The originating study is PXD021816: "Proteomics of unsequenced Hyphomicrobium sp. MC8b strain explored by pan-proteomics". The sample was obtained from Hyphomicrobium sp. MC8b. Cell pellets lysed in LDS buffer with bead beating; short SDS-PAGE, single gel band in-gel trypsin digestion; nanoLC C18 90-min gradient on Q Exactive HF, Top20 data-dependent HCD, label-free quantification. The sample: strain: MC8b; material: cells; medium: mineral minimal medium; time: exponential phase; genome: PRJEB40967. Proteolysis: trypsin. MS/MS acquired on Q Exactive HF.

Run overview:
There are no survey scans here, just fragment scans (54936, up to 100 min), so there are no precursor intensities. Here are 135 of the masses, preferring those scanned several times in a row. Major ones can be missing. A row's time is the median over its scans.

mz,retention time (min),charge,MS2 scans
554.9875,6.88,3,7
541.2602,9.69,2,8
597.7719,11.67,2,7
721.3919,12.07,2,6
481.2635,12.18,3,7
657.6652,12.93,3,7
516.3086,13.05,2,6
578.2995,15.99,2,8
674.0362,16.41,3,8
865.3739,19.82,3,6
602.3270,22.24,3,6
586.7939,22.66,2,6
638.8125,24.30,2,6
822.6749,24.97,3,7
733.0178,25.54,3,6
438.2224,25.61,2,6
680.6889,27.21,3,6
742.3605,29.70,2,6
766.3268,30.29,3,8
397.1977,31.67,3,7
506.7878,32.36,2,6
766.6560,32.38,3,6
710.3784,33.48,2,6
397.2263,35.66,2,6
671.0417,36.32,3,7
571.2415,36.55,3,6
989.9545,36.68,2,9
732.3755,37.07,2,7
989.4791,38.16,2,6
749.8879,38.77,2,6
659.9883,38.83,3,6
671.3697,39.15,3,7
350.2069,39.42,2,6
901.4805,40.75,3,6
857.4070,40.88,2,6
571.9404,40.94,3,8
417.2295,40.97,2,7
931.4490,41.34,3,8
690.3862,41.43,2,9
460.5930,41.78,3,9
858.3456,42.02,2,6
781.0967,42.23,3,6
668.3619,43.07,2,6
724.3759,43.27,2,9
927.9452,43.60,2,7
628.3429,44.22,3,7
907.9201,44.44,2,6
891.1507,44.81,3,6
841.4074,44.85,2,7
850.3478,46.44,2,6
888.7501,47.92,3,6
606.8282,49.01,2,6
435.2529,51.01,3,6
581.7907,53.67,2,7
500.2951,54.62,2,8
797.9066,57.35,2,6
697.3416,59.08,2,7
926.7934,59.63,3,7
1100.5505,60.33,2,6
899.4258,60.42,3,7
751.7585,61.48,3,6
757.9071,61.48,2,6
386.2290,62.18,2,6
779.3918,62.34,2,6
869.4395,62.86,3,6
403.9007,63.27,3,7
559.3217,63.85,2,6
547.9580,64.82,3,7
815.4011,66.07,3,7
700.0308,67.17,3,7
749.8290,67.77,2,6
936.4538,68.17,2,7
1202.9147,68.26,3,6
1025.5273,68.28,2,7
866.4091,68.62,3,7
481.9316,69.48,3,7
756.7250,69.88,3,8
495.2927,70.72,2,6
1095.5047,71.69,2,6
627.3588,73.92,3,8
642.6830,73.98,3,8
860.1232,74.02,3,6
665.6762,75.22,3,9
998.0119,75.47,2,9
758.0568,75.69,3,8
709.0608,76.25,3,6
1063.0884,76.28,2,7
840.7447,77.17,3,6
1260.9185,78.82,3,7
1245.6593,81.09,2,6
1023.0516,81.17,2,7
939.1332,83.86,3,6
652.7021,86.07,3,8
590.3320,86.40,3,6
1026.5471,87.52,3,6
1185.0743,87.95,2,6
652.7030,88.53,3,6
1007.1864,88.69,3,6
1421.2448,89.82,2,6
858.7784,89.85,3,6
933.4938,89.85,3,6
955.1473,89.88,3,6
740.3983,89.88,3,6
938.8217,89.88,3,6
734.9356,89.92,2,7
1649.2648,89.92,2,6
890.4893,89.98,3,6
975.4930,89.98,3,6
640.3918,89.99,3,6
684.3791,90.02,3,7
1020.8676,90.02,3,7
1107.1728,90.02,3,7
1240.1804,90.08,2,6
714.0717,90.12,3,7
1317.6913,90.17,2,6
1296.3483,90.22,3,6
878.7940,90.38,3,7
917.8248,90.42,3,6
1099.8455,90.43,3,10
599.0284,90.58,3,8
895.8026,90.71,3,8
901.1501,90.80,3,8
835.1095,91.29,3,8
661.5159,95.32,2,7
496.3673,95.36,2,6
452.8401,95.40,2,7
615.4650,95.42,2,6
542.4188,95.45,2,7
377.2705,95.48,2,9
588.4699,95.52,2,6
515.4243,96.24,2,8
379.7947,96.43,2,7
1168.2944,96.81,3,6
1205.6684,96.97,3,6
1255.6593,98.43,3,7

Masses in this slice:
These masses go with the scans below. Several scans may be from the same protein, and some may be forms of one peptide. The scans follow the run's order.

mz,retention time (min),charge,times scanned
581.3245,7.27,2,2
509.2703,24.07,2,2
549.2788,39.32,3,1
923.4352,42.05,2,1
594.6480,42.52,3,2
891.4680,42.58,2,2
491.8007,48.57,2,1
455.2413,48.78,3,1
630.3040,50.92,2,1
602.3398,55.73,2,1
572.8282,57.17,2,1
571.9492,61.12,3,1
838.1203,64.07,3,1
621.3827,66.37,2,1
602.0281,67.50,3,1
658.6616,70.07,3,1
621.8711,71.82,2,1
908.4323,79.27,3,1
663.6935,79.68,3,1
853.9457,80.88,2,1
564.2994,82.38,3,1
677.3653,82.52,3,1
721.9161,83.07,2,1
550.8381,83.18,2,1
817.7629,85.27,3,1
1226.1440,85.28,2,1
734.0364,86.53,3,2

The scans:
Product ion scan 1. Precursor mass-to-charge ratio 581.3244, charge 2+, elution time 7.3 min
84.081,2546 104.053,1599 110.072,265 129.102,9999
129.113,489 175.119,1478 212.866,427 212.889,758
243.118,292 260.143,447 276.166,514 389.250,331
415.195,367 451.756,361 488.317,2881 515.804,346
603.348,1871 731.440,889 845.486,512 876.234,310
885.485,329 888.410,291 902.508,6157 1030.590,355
Peak identities:
175.119,y1 +R
276.166,y2 +T
389.250,y3 +I
488.317,y4 +V
603.348,y5 +D
731.440,y6 +K
845.486,y7 +N
902.508,y8 +G
451.756,y8 2+
1030.590,y9 +K
515.804,y9 2+
260.143,b2 +MK
885.485,y8-NH3
243.118,b2-NH3
415.195,int. GNKD
84.081,Imm-K-NH3
104.053,Imm-M
129.113,Imm-R
Likeliest peptide: MKGNKDVITR
Confidence in the match: almost certain, 99%

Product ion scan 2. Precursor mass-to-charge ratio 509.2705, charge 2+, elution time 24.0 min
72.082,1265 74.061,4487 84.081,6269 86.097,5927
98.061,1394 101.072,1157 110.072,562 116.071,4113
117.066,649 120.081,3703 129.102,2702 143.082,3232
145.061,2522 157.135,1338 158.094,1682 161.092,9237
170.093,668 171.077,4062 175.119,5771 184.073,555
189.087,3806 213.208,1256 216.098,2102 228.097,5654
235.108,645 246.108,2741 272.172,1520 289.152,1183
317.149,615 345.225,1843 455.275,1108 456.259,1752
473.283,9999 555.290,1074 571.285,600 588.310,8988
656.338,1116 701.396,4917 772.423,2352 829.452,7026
Peak identities:
175.119,y1 +R
345.225,y3 +GL
473.283,y4 +Q
588.310,y5 +D
701.396,y6 +L
829.452,y8 +GA
189.087,b2 +TS
246.108,b3 +G
317.149,b4 +A
158.094,y1-NH3
455.275,y4-H2O
456.259,y4-NH3
571.285,y5-NH3
171.077,b2-H2O
228.097,b3-H2O
74.061,a1
161.092,a2
289.152,a4
117.066,int. SG-CO
145.061,int. SG
216.098,int. SGA
86.097,Imm-L/I
101.072,Imm-Q
Likeliest peptide: TSGALDQGLR
Confidence in the match: almost certain, 99%

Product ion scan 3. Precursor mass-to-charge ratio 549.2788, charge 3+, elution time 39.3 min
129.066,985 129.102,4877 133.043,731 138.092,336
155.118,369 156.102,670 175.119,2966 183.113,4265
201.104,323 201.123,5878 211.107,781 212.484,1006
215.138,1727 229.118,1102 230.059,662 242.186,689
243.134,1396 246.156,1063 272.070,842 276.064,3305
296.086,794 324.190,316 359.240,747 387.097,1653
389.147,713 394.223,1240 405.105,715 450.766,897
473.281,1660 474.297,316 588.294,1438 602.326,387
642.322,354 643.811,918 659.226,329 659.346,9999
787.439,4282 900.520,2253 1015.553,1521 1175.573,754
Peak identities:
175.119,y1 +R
246.156,y2 +A
359.240,y3 +I
473.281,y4 +N
602.326,y5 +E
659.346,y6 +G
787.439,y7 +K
394.223,y7 2+
900.520,y8 +L
450.766,y8 2+
1015.553,y9 +D
1175.573,y10 +C[+57.0215]
588.294,y10 2+
229.118,b2 +EV
642.322,y6-NH3
643.811,y11-H2O 2+
211.107,b2-H2O
324.190,b3-H2O
201.123,a2
215.138,int. LE-CO
242.186,int. LK
243.134,int. LE
276.064,int. C[+57.0215]D
387.097,int. EC[+57.0215]D-H2O
389.147,int. C[+57.0215]DL
405.105,int. EC[+57.0215]D
133.043,Imm-C(cam)
Likeliest peptide: EVLEC[+57.0215]DLKGENIAR
Confidence in the match: almost certain, 99%

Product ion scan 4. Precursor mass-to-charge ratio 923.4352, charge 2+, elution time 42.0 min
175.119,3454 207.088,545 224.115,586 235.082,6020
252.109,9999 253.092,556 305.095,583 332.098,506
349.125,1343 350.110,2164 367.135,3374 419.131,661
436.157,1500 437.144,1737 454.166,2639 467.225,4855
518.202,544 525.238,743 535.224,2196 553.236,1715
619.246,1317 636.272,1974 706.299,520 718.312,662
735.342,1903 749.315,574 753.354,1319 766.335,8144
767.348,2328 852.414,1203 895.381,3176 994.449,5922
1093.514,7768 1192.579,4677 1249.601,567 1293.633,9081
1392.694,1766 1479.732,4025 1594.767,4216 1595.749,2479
Peak identities:
175.119,y1 +R
1293.633,y11
1392.694,y12 +V
1479.732,y13 +S
1594.767,y14 +D
252.109,b2 +NH
367.135,b3 +D
454.166,b4 +S
553.236,b5 +V
235.082,b2-NH3
349.125,b3-H2O
350.110,b3-NH3
436.157,b4-H2O
437.144,b4-NH3
535.224,b5-H2O
224.115,a2
525.238,a5
253.092,int. HD
Likeliest peptide: NHDSVAVIVET[+27.9949]EDYAR
Confidence in the match: less likely, 35%

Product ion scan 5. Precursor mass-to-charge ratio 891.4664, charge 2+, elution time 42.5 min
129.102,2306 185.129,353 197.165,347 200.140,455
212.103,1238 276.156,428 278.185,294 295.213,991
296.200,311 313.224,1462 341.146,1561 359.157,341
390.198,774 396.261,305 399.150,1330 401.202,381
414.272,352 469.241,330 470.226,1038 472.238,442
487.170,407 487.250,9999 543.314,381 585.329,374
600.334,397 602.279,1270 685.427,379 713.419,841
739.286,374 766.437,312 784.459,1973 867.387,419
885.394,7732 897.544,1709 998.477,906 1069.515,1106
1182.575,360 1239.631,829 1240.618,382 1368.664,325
Peak identities: no assignments
Likeliest peptide: no reliable match

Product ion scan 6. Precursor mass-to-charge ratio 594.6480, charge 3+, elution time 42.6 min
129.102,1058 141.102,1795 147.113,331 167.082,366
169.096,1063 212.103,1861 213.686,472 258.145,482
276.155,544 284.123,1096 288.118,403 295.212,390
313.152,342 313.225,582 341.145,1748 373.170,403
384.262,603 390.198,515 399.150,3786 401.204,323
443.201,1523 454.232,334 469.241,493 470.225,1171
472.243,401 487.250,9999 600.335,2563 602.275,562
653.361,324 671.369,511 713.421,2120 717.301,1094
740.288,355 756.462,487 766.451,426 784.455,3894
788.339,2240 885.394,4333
Peak identities:
147.113,y1 +K
276.155,y2 +E
390.198,y3 +N
487.250,y4 +P
602.275,y5 +D
717.301,y6 +D
788.339,y7 +A
885.394,y8 +P
443.201,y8 2+
313.225,b3 +K[+14.0157]AV
600.335,b6 +SE[+14.0157]G
713.421,b7 +I
784.455,b8 +A
129.102,y1-H2O
258.145,y2-H2O
373.170,y3-NH3
469.241,y4-H2O
470.225,y4-NH3
295.212,b3-H2O
766.451,b8-H2O
756.462,a8
141.102,int. PA-CO
169.096,int. PA
212.103,int. PN
284.123,int. PAD
288.118,int. SE[+14.0157]G
341.145,int. PNE
399.150,int. PADD
401.204,int. AVSE[+14.0157]
Likeliest peptide: K[+14.0157]AVSE[+14.0157]GIAIPADDPNEK
Confidence in the match: more likely than not, 80%

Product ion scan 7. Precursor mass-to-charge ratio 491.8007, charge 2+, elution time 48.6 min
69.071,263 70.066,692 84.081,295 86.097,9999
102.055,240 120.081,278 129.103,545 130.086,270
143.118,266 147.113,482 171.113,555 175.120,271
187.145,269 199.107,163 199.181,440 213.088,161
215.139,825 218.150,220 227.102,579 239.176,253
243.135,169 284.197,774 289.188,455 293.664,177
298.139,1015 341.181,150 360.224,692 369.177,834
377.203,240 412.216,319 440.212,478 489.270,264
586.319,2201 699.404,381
Peak identities:
147.113,y1 +K
218.150,y2 +A
289.188,y3 +A
360.224,y4 +A
489.270,y5 +E
586.319,y6 +P
293.664,y6 2+
699.404,y7 +I
171.113,b2 +IG
284.197,b3 +I
129.103,y1-H2O
130.086,y1-NH3
143.118,a2
199.107,int. PE-CO
227.102,int. PE
298.139,int. PEA
369.177,int. PEAA
440.212,int. PEAAA
70.066,Imm-P
84.081,Imm-K-NH3
86.097,Imm-L/I
102.055,Imm-E
Likeliest peptide: IGIIPEAAAK
Confidence in the match: almost certain, 99%

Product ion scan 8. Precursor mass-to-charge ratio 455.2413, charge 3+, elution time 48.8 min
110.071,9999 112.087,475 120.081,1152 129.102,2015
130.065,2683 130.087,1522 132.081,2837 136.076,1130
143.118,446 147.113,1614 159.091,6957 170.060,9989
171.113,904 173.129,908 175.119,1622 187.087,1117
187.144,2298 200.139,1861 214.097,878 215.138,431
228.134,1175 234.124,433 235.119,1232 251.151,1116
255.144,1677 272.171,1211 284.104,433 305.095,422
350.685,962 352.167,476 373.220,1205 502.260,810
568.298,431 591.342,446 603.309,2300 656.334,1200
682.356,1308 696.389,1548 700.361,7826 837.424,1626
Peak identities:
175.119,y1 +R
272.171,y2 +P
373.220,y3 +T
502.260,y4 +E
603.309,y5 +T
700.361,y6 +P
350.685,y6 2+
837.424,y7 +H
255.144,y2-NH3
682.356,y6-H2O
284.104,b2-NH3
200.139,int. NL-CO
228.134,int. NL
235.119,int. HP
251.151,int. LH
110.071,Imm-H
112.087,Imm-R-NH3
159.091,Imm-W
Likeliest peptide: WNLLHPTETPR
Confidence in the match: almost certain, 99%

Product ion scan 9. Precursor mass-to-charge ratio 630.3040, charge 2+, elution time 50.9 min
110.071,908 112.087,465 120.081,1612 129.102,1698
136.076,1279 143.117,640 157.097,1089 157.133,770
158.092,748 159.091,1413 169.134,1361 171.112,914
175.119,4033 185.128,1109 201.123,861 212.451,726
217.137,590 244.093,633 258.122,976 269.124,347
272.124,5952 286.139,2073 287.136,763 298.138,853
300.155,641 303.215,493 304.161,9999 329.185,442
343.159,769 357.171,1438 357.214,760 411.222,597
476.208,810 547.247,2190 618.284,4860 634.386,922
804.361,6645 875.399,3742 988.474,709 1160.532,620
Peak identities:
175.119,y1 +R
304.161,y2 +E
476.208,y4 +GD
547.247,y5 +A
618.284,y6 +A
804.361,y7 +W
875.399,y8 +A
988.474,y9 +L
1160.532,y11 +GD
157.097,b2 +VG
272.124,b3 +D
158.092,y1-NH3
287.136,y2-NH3
129.102,a2
157.133,int. LA-CO
185.128,int. LA
244.093,int. AGD
258.122,int. AW
286.139,int. GDL
300.155,int. DLA
112.087,Imm-R-NH3
159.091,Imm-W
Likeliest peptide: VGDLAWAAGDER
Confidence in the match: almost certain, 99%

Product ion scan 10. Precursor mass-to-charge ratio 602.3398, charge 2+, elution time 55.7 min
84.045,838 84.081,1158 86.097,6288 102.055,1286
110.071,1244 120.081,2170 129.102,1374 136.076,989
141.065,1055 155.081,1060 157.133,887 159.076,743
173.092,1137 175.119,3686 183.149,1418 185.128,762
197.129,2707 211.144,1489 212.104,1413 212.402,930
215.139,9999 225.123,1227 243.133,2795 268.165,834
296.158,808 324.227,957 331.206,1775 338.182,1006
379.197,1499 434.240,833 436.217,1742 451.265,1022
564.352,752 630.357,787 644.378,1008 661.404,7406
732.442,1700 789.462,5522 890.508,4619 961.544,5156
Peak identities:
175.119,y1 +R
338.182,y2 +Y
451.265,y3 +L
564.352,y4 +I
661.404,y5 +P
331.206,y5 2+
732.442,y6 +A
789.462,y7 +G
890.508,y8 +T
961.544,y9 +A
243.133,b2 +EL
434.240,y3-NH3
644.378,y5-NH3
225.123,b2-H2O
296.158,b3-H2O
102.055,a1
215.139,a2
141.065,int. TG-H2O
155.081,int. AT-H2O
157.133,int. LA-CO
159.076,int. TG
173.092,int. AT
183.149,int. PI-CO
185.128,int. LA
211.144,int. PI
324.227,int. PIL
84.045,Imm-E-H2O
86.097,Imm-L/I
136.076,Imm-Y
Likeliest peptide: ELATGAPILYR
Confidence in the match: almost certain, 99%

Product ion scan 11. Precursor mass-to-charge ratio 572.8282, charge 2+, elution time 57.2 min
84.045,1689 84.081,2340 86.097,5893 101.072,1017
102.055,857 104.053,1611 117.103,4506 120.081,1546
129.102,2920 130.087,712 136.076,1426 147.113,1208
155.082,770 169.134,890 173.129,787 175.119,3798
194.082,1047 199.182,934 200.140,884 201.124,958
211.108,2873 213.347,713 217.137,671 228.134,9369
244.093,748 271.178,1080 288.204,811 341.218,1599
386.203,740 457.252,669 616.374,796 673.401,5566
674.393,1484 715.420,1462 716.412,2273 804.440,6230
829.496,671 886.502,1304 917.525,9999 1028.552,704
Peak identities:
175.119,y1 +R
288.204,y2 +L
616.374,y6
673.401,y7 +G
804.440,y8 +M
917.525,y9 +L
228.134,b2 +VQ
341.218,b3 +L
271.178,y2-NH3
1028.552,y10-NH3
211.108,b2-NH3
200.140,a2
84.045,Imm-Q-NH3
86.097,Imm-L/I
101.072,Imm-Q
104.053,Imm-M
Likeliest peptide: VQLMGSGAILR
Confidence in the match: almost certain, 99%

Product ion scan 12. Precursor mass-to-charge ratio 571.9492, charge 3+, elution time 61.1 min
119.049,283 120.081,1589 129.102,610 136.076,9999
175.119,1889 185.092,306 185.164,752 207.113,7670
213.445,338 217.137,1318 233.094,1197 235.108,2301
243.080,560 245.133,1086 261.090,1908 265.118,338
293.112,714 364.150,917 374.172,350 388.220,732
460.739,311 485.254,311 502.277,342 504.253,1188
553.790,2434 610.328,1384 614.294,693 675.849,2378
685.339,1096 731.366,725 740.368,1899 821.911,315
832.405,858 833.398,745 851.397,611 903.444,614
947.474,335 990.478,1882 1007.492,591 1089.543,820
Peak identities:
175.119,y1 +R
502.277,y4 +GNR
460.739,y8 2+
1007.492,y9 +S
504.253,y9 2+
553.790,y10 2+ +V
610.328,y11 2+ +I
675.849,y12 2+ +M
740.368,y13 2+ +E
821.911,y14 2+ +Y
235.108,b2 +AY
364.150,b3 +E
485.254,y4-NH3
614.294,y5-NH3
685.339,y6-NH3
832.405,y7-NH3
903.444,y8-NH3
990.478,y9-NH3
1089.543,y10-NH3
731.366,y13-H2O 2+
207.113,a2
217.137,int. MI-CO
233.094,int. EM-CO
243.080,int. EM-H2O
245.133,int. MI
261.090,int. EM
265.118,int. YE-CO
293.112,int. YE
374.172,int. EMI
120.081,Imm-F
136.076,Imm-Y
Likeliest peptide: AYEMIVSAFAEGNRR
Confidence in the match: almost certain, 99%

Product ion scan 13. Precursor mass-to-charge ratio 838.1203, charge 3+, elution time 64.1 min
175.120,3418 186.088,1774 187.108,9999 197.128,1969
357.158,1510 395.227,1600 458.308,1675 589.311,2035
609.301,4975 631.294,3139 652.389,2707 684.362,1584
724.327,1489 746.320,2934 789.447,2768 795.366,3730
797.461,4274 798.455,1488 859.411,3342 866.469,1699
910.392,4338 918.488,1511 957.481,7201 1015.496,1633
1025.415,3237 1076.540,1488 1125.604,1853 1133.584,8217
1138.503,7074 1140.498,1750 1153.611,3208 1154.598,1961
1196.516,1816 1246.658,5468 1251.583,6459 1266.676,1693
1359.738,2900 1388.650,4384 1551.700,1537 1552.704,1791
Peak identities:
175.120,y1 +R
458.308,y4 +GIL
652.389,y6 +GH
789.447,y7 +H
395.227,y7 2+
918.488,y8 +E
1076.540,y10 +SA
1133.584,y11 +G
1246.658,y12 +I
1359.738,y13 +L
684.362,b6
797.461,b7 +I
957.481,b8 +C[+57.0215]
1153.611,b10 +PV
1266.676,b11 +L
1125.604,a10
357.158,int. C[+57.0215]PV
Likeliest peptide: ELRDGLIC[+57.0215]PVLIGSAEHGHGILR
Confidence in the match: almost certain, 99%

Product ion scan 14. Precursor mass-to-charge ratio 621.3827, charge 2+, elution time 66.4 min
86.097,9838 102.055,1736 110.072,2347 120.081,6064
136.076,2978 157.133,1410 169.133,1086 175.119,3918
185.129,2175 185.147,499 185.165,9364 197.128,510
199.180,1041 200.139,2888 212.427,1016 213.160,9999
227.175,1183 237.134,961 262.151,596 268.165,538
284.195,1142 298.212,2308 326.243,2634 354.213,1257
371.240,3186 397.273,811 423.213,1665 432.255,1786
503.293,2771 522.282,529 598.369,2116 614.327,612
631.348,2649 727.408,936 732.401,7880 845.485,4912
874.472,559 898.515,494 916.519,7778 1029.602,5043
Peak identities: no assignments
Likeliest peptide: unassigned

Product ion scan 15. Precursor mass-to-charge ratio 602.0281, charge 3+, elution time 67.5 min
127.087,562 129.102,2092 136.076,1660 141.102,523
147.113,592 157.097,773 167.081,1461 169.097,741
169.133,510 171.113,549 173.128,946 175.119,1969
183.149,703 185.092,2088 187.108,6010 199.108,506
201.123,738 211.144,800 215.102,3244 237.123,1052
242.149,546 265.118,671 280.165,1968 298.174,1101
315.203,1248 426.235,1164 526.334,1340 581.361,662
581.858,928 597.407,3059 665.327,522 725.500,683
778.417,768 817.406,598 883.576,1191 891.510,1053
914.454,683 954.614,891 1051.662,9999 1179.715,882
Peak identities:
175.119,y1 +R
597.407,y5
725.500,y6 +K
883.576,y8 +SA
954.614,y9 +A
1051.662,y10 +P
526.334,y10 2+
1179.715,y11 +Q
215.102,b2 +DV
581.361,y11-H2O 2+
187.108,a2
141.102,int. PA-CO
157.097,int. PS-CO
167.081,int. PS-H2O
169.097,int. PA
173.128,int. SL-CO
183.149,int. IP-CO
185.092,int. PS
201.123,int. SL
211.144,int. IP
242.149,int. LQ
280.165,int. IPS-H2O
298.174,int. IPS
426.235,int. PSLQ
581.858,y11-H2O 2+ 13C
Likeliest peptide: DVIPSLQPASAKPLVLR
Confidence in the match: almost certain, 99%

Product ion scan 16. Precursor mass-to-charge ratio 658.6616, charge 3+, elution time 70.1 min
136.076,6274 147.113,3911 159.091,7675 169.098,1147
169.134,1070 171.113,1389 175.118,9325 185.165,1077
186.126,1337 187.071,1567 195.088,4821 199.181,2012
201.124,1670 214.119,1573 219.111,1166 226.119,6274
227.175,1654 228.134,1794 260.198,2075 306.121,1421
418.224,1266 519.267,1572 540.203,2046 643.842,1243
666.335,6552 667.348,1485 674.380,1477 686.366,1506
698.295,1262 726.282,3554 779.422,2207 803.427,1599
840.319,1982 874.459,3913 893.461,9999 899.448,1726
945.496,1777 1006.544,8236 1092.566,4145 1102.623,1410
Peak identities:
175.118,y1 +R
418.224,y3 +GW
519.267,y4 +T
666.335,y5 +F
779.422,y6 +L
893.461,y7 +N
1006.544,y8 +L
195.088,b2 +HG
540.203,b5 +ESE
726.282,b6 +W
840.319,b7 +N
306.121,b3-H2O
187.071,int. GE
228.134,int. LN
159.091,Imm-W
Likeliest peptide: HGESEWNKLNLFTGWR
Confidence in the match: almost certain, 99%

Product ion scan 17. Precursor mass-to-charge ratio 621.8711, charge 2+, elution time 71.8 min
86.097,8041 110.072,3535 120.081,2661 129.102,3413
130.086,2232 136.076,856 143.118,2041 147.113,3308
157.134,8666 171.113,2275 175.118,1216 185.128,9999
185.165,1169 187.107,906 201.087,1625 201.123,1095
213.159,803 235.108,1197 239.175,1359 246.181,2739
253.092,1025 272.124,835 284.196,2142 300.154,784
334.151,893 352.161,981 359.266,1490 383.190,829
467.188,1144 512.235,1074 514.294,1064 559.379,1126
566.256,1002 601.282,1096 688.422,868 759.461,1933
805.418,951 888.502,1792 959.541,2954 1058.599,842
Peak identities:
147.113,y1 +K
246.181,y2 +V
359.266,y3 +I
559.379,y5 +SL
688.422,y6 +E
759.461,y7 +A
888.502,y8 +E
959.541,y9 +A
1058.599,y10 +V
185.128,b2 +AL
284.196,b3 +V
129.102,y1-H2O
130.086,y1-NH3
157.134,a2
143.118,int. VA-CO
171.113,int. VA
185.165,int. LV-CO
201.087,int. AE
201.123,int. SL
213.159,int. LV
272.124,int. AEA
300.154,int. VAE
86.097,Imm-L/I
Likeliest peptide: ALVAEAESLIVK
Confidence in the match: almost certain, 99%

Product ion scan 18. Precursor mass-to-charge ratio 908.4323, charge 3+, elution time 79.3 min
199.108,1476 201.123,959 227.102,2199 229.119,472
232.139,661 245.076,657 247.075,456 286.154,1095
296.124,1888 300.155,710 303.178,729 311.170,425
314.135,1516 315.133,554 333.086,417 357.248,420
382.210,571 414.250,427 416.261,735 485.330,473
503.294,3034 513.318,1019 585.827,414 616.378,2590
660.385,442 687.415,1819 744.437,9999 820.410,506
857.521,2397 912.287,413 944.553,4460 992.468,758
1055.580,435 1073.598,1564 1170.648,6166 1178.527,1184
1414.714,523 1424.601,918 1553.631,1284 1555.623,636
Peak identities:
232.139,y2 +GR
303.178,y3 +A
416.261,y4 +L
503.294,y5 +S
616.378,y6 +I
687.415,y7 +A
744.437,y8 +G
857.521,y9 +L
944.553,y10 +S
1073.598,y11 +E
1170.648,y12 +P
585.827,y12 2+
1414.714,y14 +DE
414.250,b3 +KVW
513.318,b4 +V
660.385,b5 +F
820.410,b6 +C[+57.0215]
992.468,b8 +GD
1178.527,b10 +GE
1424.601,b12 +MD
1553.631,b13 +E
286.154,y3-NH3
1055.580,y11-H2O
199.108,int. EP-CO
201.123,int. SL
227.102,int. EP
245.076,int. DE
247.075,int. MD
296.124,int. PES-H2O
314.135,int. PES
333.086,int. C[+57.0215]GD
Likeliest peptide: KVWVFC[+57.0215]GDGEMDEPESLGAISLAGR
Confidence in the match: almost certain, 99%

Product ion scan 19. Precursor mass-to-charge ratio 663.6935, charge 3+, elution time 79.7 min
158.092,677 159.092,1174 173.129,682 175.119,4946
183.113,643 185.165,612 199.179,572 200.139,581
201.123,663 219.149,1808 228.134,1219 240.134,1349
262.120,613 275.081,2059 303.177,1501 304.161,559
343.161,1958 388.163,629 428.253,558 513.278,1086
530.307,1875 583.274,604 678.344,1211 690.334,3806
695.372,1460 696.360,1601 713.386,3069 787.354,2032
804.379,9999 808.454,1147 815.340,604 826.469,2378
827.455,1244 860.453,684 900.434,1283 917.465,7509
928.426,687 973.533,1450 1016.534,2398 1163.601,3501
Peak identities:
175.119,y1 +R
303.177,y2 +Q
530.307,y4 +NL
690.334,y5 +C[+57.0215]
804.379,y6 +N
917.465,y7 +I
1016.534,y8 +V
1163.601,y9 +F
713.386,b6
826.469,b7 +I
973.533,b8 +F
158.092,y1-NH3
513.278,y4-NH3
787.354,y6-NH3
900.434,y7-NH3
240.134,b2-H2O
583.274,b5-NH3
695.372,b6-H2O
696.360,b6-NH3
808.454,b7-H2O
200.139,int. NL-CO
228.134,int. NL
275.081,int. NC[+57.0215]
343.161,int. LDN
388.163,int. INC[+57.0215]
Likeliest peptide: EKLDNLIFVINC[+57.0215]NLQR
Confidence in the match: almost certain, 99%

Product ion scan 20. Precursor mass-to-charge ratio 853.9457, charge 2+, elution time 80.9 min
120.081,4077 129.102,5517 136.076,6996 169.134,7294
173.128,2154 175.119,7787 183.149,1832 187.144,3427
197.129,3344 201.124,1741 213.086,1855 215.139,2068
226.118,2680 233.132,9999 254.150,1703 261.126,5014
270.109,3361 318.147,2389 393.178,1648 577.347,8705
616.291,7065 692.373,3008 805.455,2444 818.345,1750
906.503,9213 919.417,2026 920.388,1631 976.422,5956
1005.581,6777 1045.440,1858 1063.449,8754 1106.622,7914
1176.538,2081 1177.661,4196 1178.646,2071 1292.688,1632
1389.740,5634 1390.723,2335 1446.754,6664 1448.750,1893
Peak identities:
175.119,y1 +R
577.347,y5
692.373,y6 +D
805.455,y7 +L
906.503,y8 +T
1005.581,y9 +V
1106.622,y10 +T
1177.661,y11 +A
1292.688,y12 +D
1389.740,y13 +P
1446.754,y14 +G
261.126,b2 +M[+15.9949]I
318.147,b3 +G
197.129,b2-CH4SO
254.150,b3-CH4SO
233.132,a2
173.128,int. TV-CO
187.144,int. TL-CO
201.124,int. TV
213.086,int. PD
215.139,int. TL
270.109,int. GPD
120.081,Imm-F
Likeliest peptide: M[+15.9949]IGPDATVTLDFALAR
Confidence in the match: almost certain, 99%

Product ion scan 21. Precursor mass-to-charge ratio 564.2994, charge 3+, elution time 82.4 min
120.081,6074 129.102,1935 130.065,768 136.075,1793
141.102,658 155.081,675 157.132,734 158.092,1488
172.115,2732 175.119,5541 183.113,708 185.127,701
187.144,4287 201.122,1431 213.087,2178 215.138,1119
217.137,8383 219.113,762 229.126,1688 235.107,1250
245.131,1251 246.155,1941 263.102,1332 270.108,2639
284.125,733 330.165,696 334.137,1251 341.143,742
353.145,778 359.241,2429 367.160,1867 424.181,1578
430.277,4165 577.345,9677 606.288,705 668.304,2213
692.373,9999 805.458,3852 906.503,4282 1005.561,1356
Compared with scan 20, the neutral mass is about 16.00 Da lighter. Shared peaks include that scan's y1, y5, y6, y7 and y8. Moved by the same mass: that scan's b2 to 245.131.
Peak identities:
175.119,y1 +R
246.155,y2 +A
359.241,y3 +L
430.277,y4 +A
577.345,y5 +F
692.373,y6 +D
805.458,y7 +L
906.503,y8 +T
245.131,b2 +MI
158.092,y1-NH3
229.126,y2-NH3
668.304,b7-H2O
217.137,a2
155.081,int. GP
157.132,int. AL-CO
183.113,int. TV-H2O
185.127,int. AL
187.144,int. TL-CO
201.122,int. TV
213.087,int. PD
215.138,int. TL
219.113,int. FA
235.107,int. DF-CO
263.102,int. DF
270.108,int. GPD
284.125,int. PDA
330.165,int. TLD
334.137,int. DFA
341.143,int. GPDA
120.081,Imm-F
Likeliest peptide: MIGPDATVTLDFALAR
Confidence in the match: almost certain, 99%

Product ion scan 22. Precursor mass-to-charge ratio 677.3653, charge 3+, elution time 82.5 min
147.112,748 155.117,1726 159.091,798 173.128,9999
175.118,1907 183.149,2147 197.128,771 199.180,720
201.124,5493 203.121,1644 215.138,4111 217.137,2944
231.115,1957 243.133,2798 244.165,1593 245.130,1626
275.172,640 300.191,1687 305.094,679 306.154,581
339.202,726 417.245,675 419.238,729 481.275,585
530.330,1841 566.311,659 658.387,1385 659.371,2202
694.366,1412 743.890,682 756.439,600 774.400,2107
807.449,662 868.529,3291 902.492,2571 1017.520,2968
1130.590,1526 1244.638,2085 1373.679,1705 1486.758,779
Peak identities:
175.118,y1 +R
417.245,y3 +LE
530.330,y4 +I
659.371,y5 +E
774.400,y6 +D
902.492,y7 +K
1017.520,y8 +S[+27.9949]
1130.590,y9 +L
1244.638,y10 +N
1373.679,y11 +E
1486.758,y12 +L
743.890,y12 2+
201.124,b2 +SL
300.191,b3 +V
173.128,a2
203.121,int. VM-CO
215.138,int. LE-CO
217.137,int. MI-CO
231.115,int. VM
243.133,int. LE
245.130,int. MI
Likeliest peptide: SLVMILENLS[+27.9949]KDEILER
Confidence in the match: highly likely, 90%

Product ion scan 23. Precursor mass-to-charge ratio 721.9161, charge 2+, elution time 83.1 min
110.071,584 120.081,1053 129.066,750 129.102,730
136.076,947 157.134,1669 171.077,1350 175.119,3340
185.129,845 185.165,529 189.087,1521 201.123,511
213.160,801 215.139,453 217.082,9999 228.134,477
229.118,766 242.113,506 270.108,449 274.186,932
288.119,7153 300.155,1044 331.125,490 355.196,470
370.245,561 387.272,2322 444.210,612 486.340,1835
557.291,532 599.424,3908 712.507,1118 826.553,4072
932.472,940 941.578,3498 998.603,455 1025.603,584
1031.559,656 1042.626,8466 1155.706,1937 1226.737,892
Peak identities:
175.119,y1 +R
274.186,y2 +V
387.272,y3 +L
486.340,y4 +V
599.424,y5 +L
712.507,y6 +I
826.553,y7 +N
941.578,y8 +D
1042.626,y9 +T
1155.706,y10 +L
1226.737,y11 +A
217.082,b2 +TD
288.119,b3 +A
370.245,y3-NH3
1025.603,y9-NH3
270.108,b3-H2O
189.087,a2
157.134,int. AL-CO
185.129,int. AL
185.165,int. LV-CO
213.160,int. LV
215.139,int. LT
228.134,int. NI
300.155,int. DAL
331.125,int. TDN
444.210,int. LTDN
Likeliest peptide: TDALTDNILVLVR
Confidence in the match: almost certain, 99%

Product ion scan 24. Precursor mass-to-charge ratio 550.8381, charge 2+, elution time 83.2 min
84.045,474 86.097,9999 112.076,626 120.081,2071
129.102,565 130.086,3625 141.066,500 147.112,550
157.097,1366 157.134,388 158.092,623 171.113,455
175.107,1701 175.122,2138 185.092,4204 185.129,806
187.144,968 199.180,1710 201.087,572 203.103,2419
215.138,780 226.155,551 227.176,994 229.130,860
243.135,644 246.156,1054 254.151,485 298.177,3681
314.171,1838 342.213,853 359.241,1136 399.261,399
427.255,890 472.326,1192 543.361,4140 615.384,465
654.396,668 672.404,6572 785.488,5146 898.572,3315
Peak identities:
246.156,y2 +AR
359.241,y3 +L
472.326,y4 +I
543.361,y5 +A
672.404,y6 +E
785.488,y7 +L
898.572,y8 +L
203.103,b2 +TT
158.092,y1-NH3
229.130,y2-NH3
342.213,y3-NH3
654.396,y6-H2O
185.092,b2-H2O
298.177,b3-H2O
175.107,a2
157.134,int. AI-CO
185.129,int. AI
187.144,int. TL-CO
199.180,int. LL-CO
201.087,int. EA
215.138,int. TL
227.176,int. LL
243.135,int. LE
314.171,int. LEA
427.255,int. LLEA
84.045,Imm-E-H2O
86.097,Imm-L/I
Likeliest peptide: TTLLEAILAR
Confidence in the match: almost certain, 99%

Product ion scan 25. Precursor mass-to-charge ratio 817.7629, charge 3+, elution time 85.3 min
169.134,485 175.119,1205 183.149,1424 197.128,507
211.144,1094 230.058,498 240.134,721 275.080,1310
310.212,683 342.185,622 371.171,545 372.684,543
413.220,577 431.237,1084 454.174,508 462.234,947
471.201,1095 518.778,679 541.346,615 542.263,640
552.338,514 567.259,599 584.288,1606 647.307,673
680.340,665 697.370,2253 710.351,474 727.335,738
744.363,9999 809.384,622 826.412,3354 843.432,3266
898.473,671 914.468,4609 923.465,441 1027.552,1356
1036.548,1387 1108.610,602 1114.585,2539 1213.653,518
Peak identities: no assignments
Likeliest peptide: no peptide assigned

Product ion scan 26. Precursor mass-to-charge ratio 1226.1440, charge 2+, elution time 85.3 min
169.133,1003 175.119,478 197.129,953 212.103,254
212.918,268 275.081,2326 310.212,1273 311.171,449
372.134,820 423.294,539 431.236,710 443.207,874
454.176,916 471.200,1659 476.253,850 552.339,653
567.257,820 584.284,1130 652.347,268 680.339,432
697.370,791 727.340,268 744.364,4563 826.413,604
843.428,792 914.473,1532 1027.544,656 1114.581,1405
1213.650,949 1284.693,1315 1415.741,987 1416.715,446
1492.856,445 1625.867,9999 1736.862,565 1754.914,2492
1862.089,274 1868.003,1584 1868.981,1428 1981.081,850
Peak identities: no assignments
Likeliest peptide: no confident match

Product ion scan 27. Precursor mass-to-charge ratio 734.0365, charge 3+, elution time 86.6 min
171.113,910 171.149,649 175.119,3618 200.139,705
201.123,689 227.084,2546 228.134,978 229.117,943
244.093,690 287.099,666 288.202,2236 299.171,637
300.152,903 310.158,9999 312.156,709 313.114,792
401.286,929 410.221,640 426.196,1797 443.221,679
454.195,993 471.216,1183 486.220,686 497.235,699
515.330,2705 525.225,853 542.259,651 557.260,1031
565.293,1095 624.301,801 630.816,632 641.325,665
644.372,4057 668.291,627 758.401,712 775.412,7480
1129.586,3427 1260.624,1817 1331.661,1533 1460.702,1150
Peak identities: no assignments
Likeliest peptide: unassigned

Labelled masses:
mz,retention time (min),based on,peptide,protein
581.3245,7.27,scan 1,MKGNKDVITR,Bacterioferritin (N0B614)
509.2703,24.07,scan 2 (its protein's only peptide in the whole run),TSGALDQGLR,Integral membrane protein (N0B987) (rests on one peptide)
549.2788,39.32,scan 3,EVLEC[+57.0215]DLKGENIAR,Bacterioferritin (N0B614)
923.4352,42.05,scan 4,NHDSVAVIVET[+27.9949]EDYAR (only a guess),-
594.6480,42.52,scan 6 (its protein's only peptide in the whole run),K[+14.0157]AVSE[+14.0157]GIAIPADDPNEK (uncertain),"pnp, if the peptide is right (rests on one peptide)"
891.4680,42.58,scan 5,unknown,-
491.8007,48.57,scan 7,IGIIPEAAAK,Adenylosuccinate lyase (A0A1I7N3M6)
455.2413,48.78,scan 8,WNLLHPTETPR,Pyruvate dehydrogenase E1 component (A0A1I7MUY2)
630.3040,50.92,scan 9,VGDLAWAAGDER,a variant or close relative of Pyruvate dehydrogenase E1 component (A0A1I7MUY2)
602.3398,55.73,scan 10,ELATGAPILYR,gpmA
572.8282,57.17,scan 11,VQLMGSGAILR,Pyruvate dehydrogenase E1 component (A0A1I7MUY2)
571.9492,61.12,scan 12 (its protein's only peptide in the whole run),AYEMIVSAFAEGNRR,Import inner membrane translocase subunit Tim44 (N0B999) (rests on one peptide)
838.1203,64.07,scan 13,ELRDGLIC[+57.0215]PVLIGSAEHGHGILR,Elongation factor G (A0A1I7MZ64)
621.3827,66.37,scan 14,unknown,-
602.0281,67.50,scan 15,DVIPSLQPASAKPLVLR,Elongation factor G (A0A1I7MZ64)
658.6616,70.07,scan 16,HGESEWNKLNLFTGWR,gpmA
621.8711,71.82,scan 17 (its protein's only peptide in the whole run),ALVAEAESLIVK,ornithine decarboxylase (A0A1I7NWZ5) (rests on one peptide)
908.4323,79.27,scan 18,KVWVFC[+57.0215]GDGEMDEPESLGAISLAGR,Pyruvate dehydrogenase E1 component (A0A1I7MUY2)
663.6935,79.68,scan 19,EKLDNLIFVINC[+57.0215]NLQR,a variant or close relative of Pyruvate dehydrogenase E1 component (A0A1I7MUY2)
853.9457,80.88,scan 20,M[+15.9949]IGPDATVTLDFALAR,Adenylosuccinate lyase (A0A1I7N3M6)
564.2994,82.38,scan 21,MIGPDATVTLDFALAR,Adenylosuccinate lyase (A0A1I7N3M6)
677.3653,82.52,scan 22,SLVMILENLS[+27.9949]KDEILER,gpmA
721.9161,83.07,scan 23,TDALTDNILVLVR,gpmA
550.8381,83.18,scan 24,TTLLEAILAR,Elongation factor G (A0A1I7MZ64)
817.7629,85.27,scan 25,unknown,-
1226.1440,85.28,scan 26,unknown,-
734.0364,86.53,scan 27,unknown,-

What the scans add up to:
- Scans 1 and 3: 2 peptides of Bacterioferritin (HYPDE_36588, N0B614, Hyphomicrobium denitrificans). These scans cover residues 1-10 and 85-98 of its 163 residues.
- Scans 7, 20 and 21: 2 peptides of Adenylosuccinate lyase (SAMN04488557_1209, A0A1I7N3M6, Hyphomicrobium facile). These scans cover residues 37-46 and 314-329 of its 435 residues.
- Scans 8, 9, 11, 18 and 19: 5 peptides of Pyruvate dehydrogenase E1 component (SAMN04488557_0381, A0A1I7MUY2, Hyphomicrobium facile) or of its close relatives.
- Scans 10, 16, 22 and 23: 4 peptides of 2,3-bisphosphoglycerate-dependent phosphoglycerate mutase (gpmA, A0A1I7NSU8, Hyphomicrobium facile). These scans cover residues 2-30 and 169-196 of its 224 residues.
- Scans 13, 15 and 24: 3 peptides of Elongation factor G (SAMN04488557_0824, A0A1I7MZ64, Hyphomicrobium facile). These scans cover residues 37-46, 159-175 and 258-280 of its 694 residues.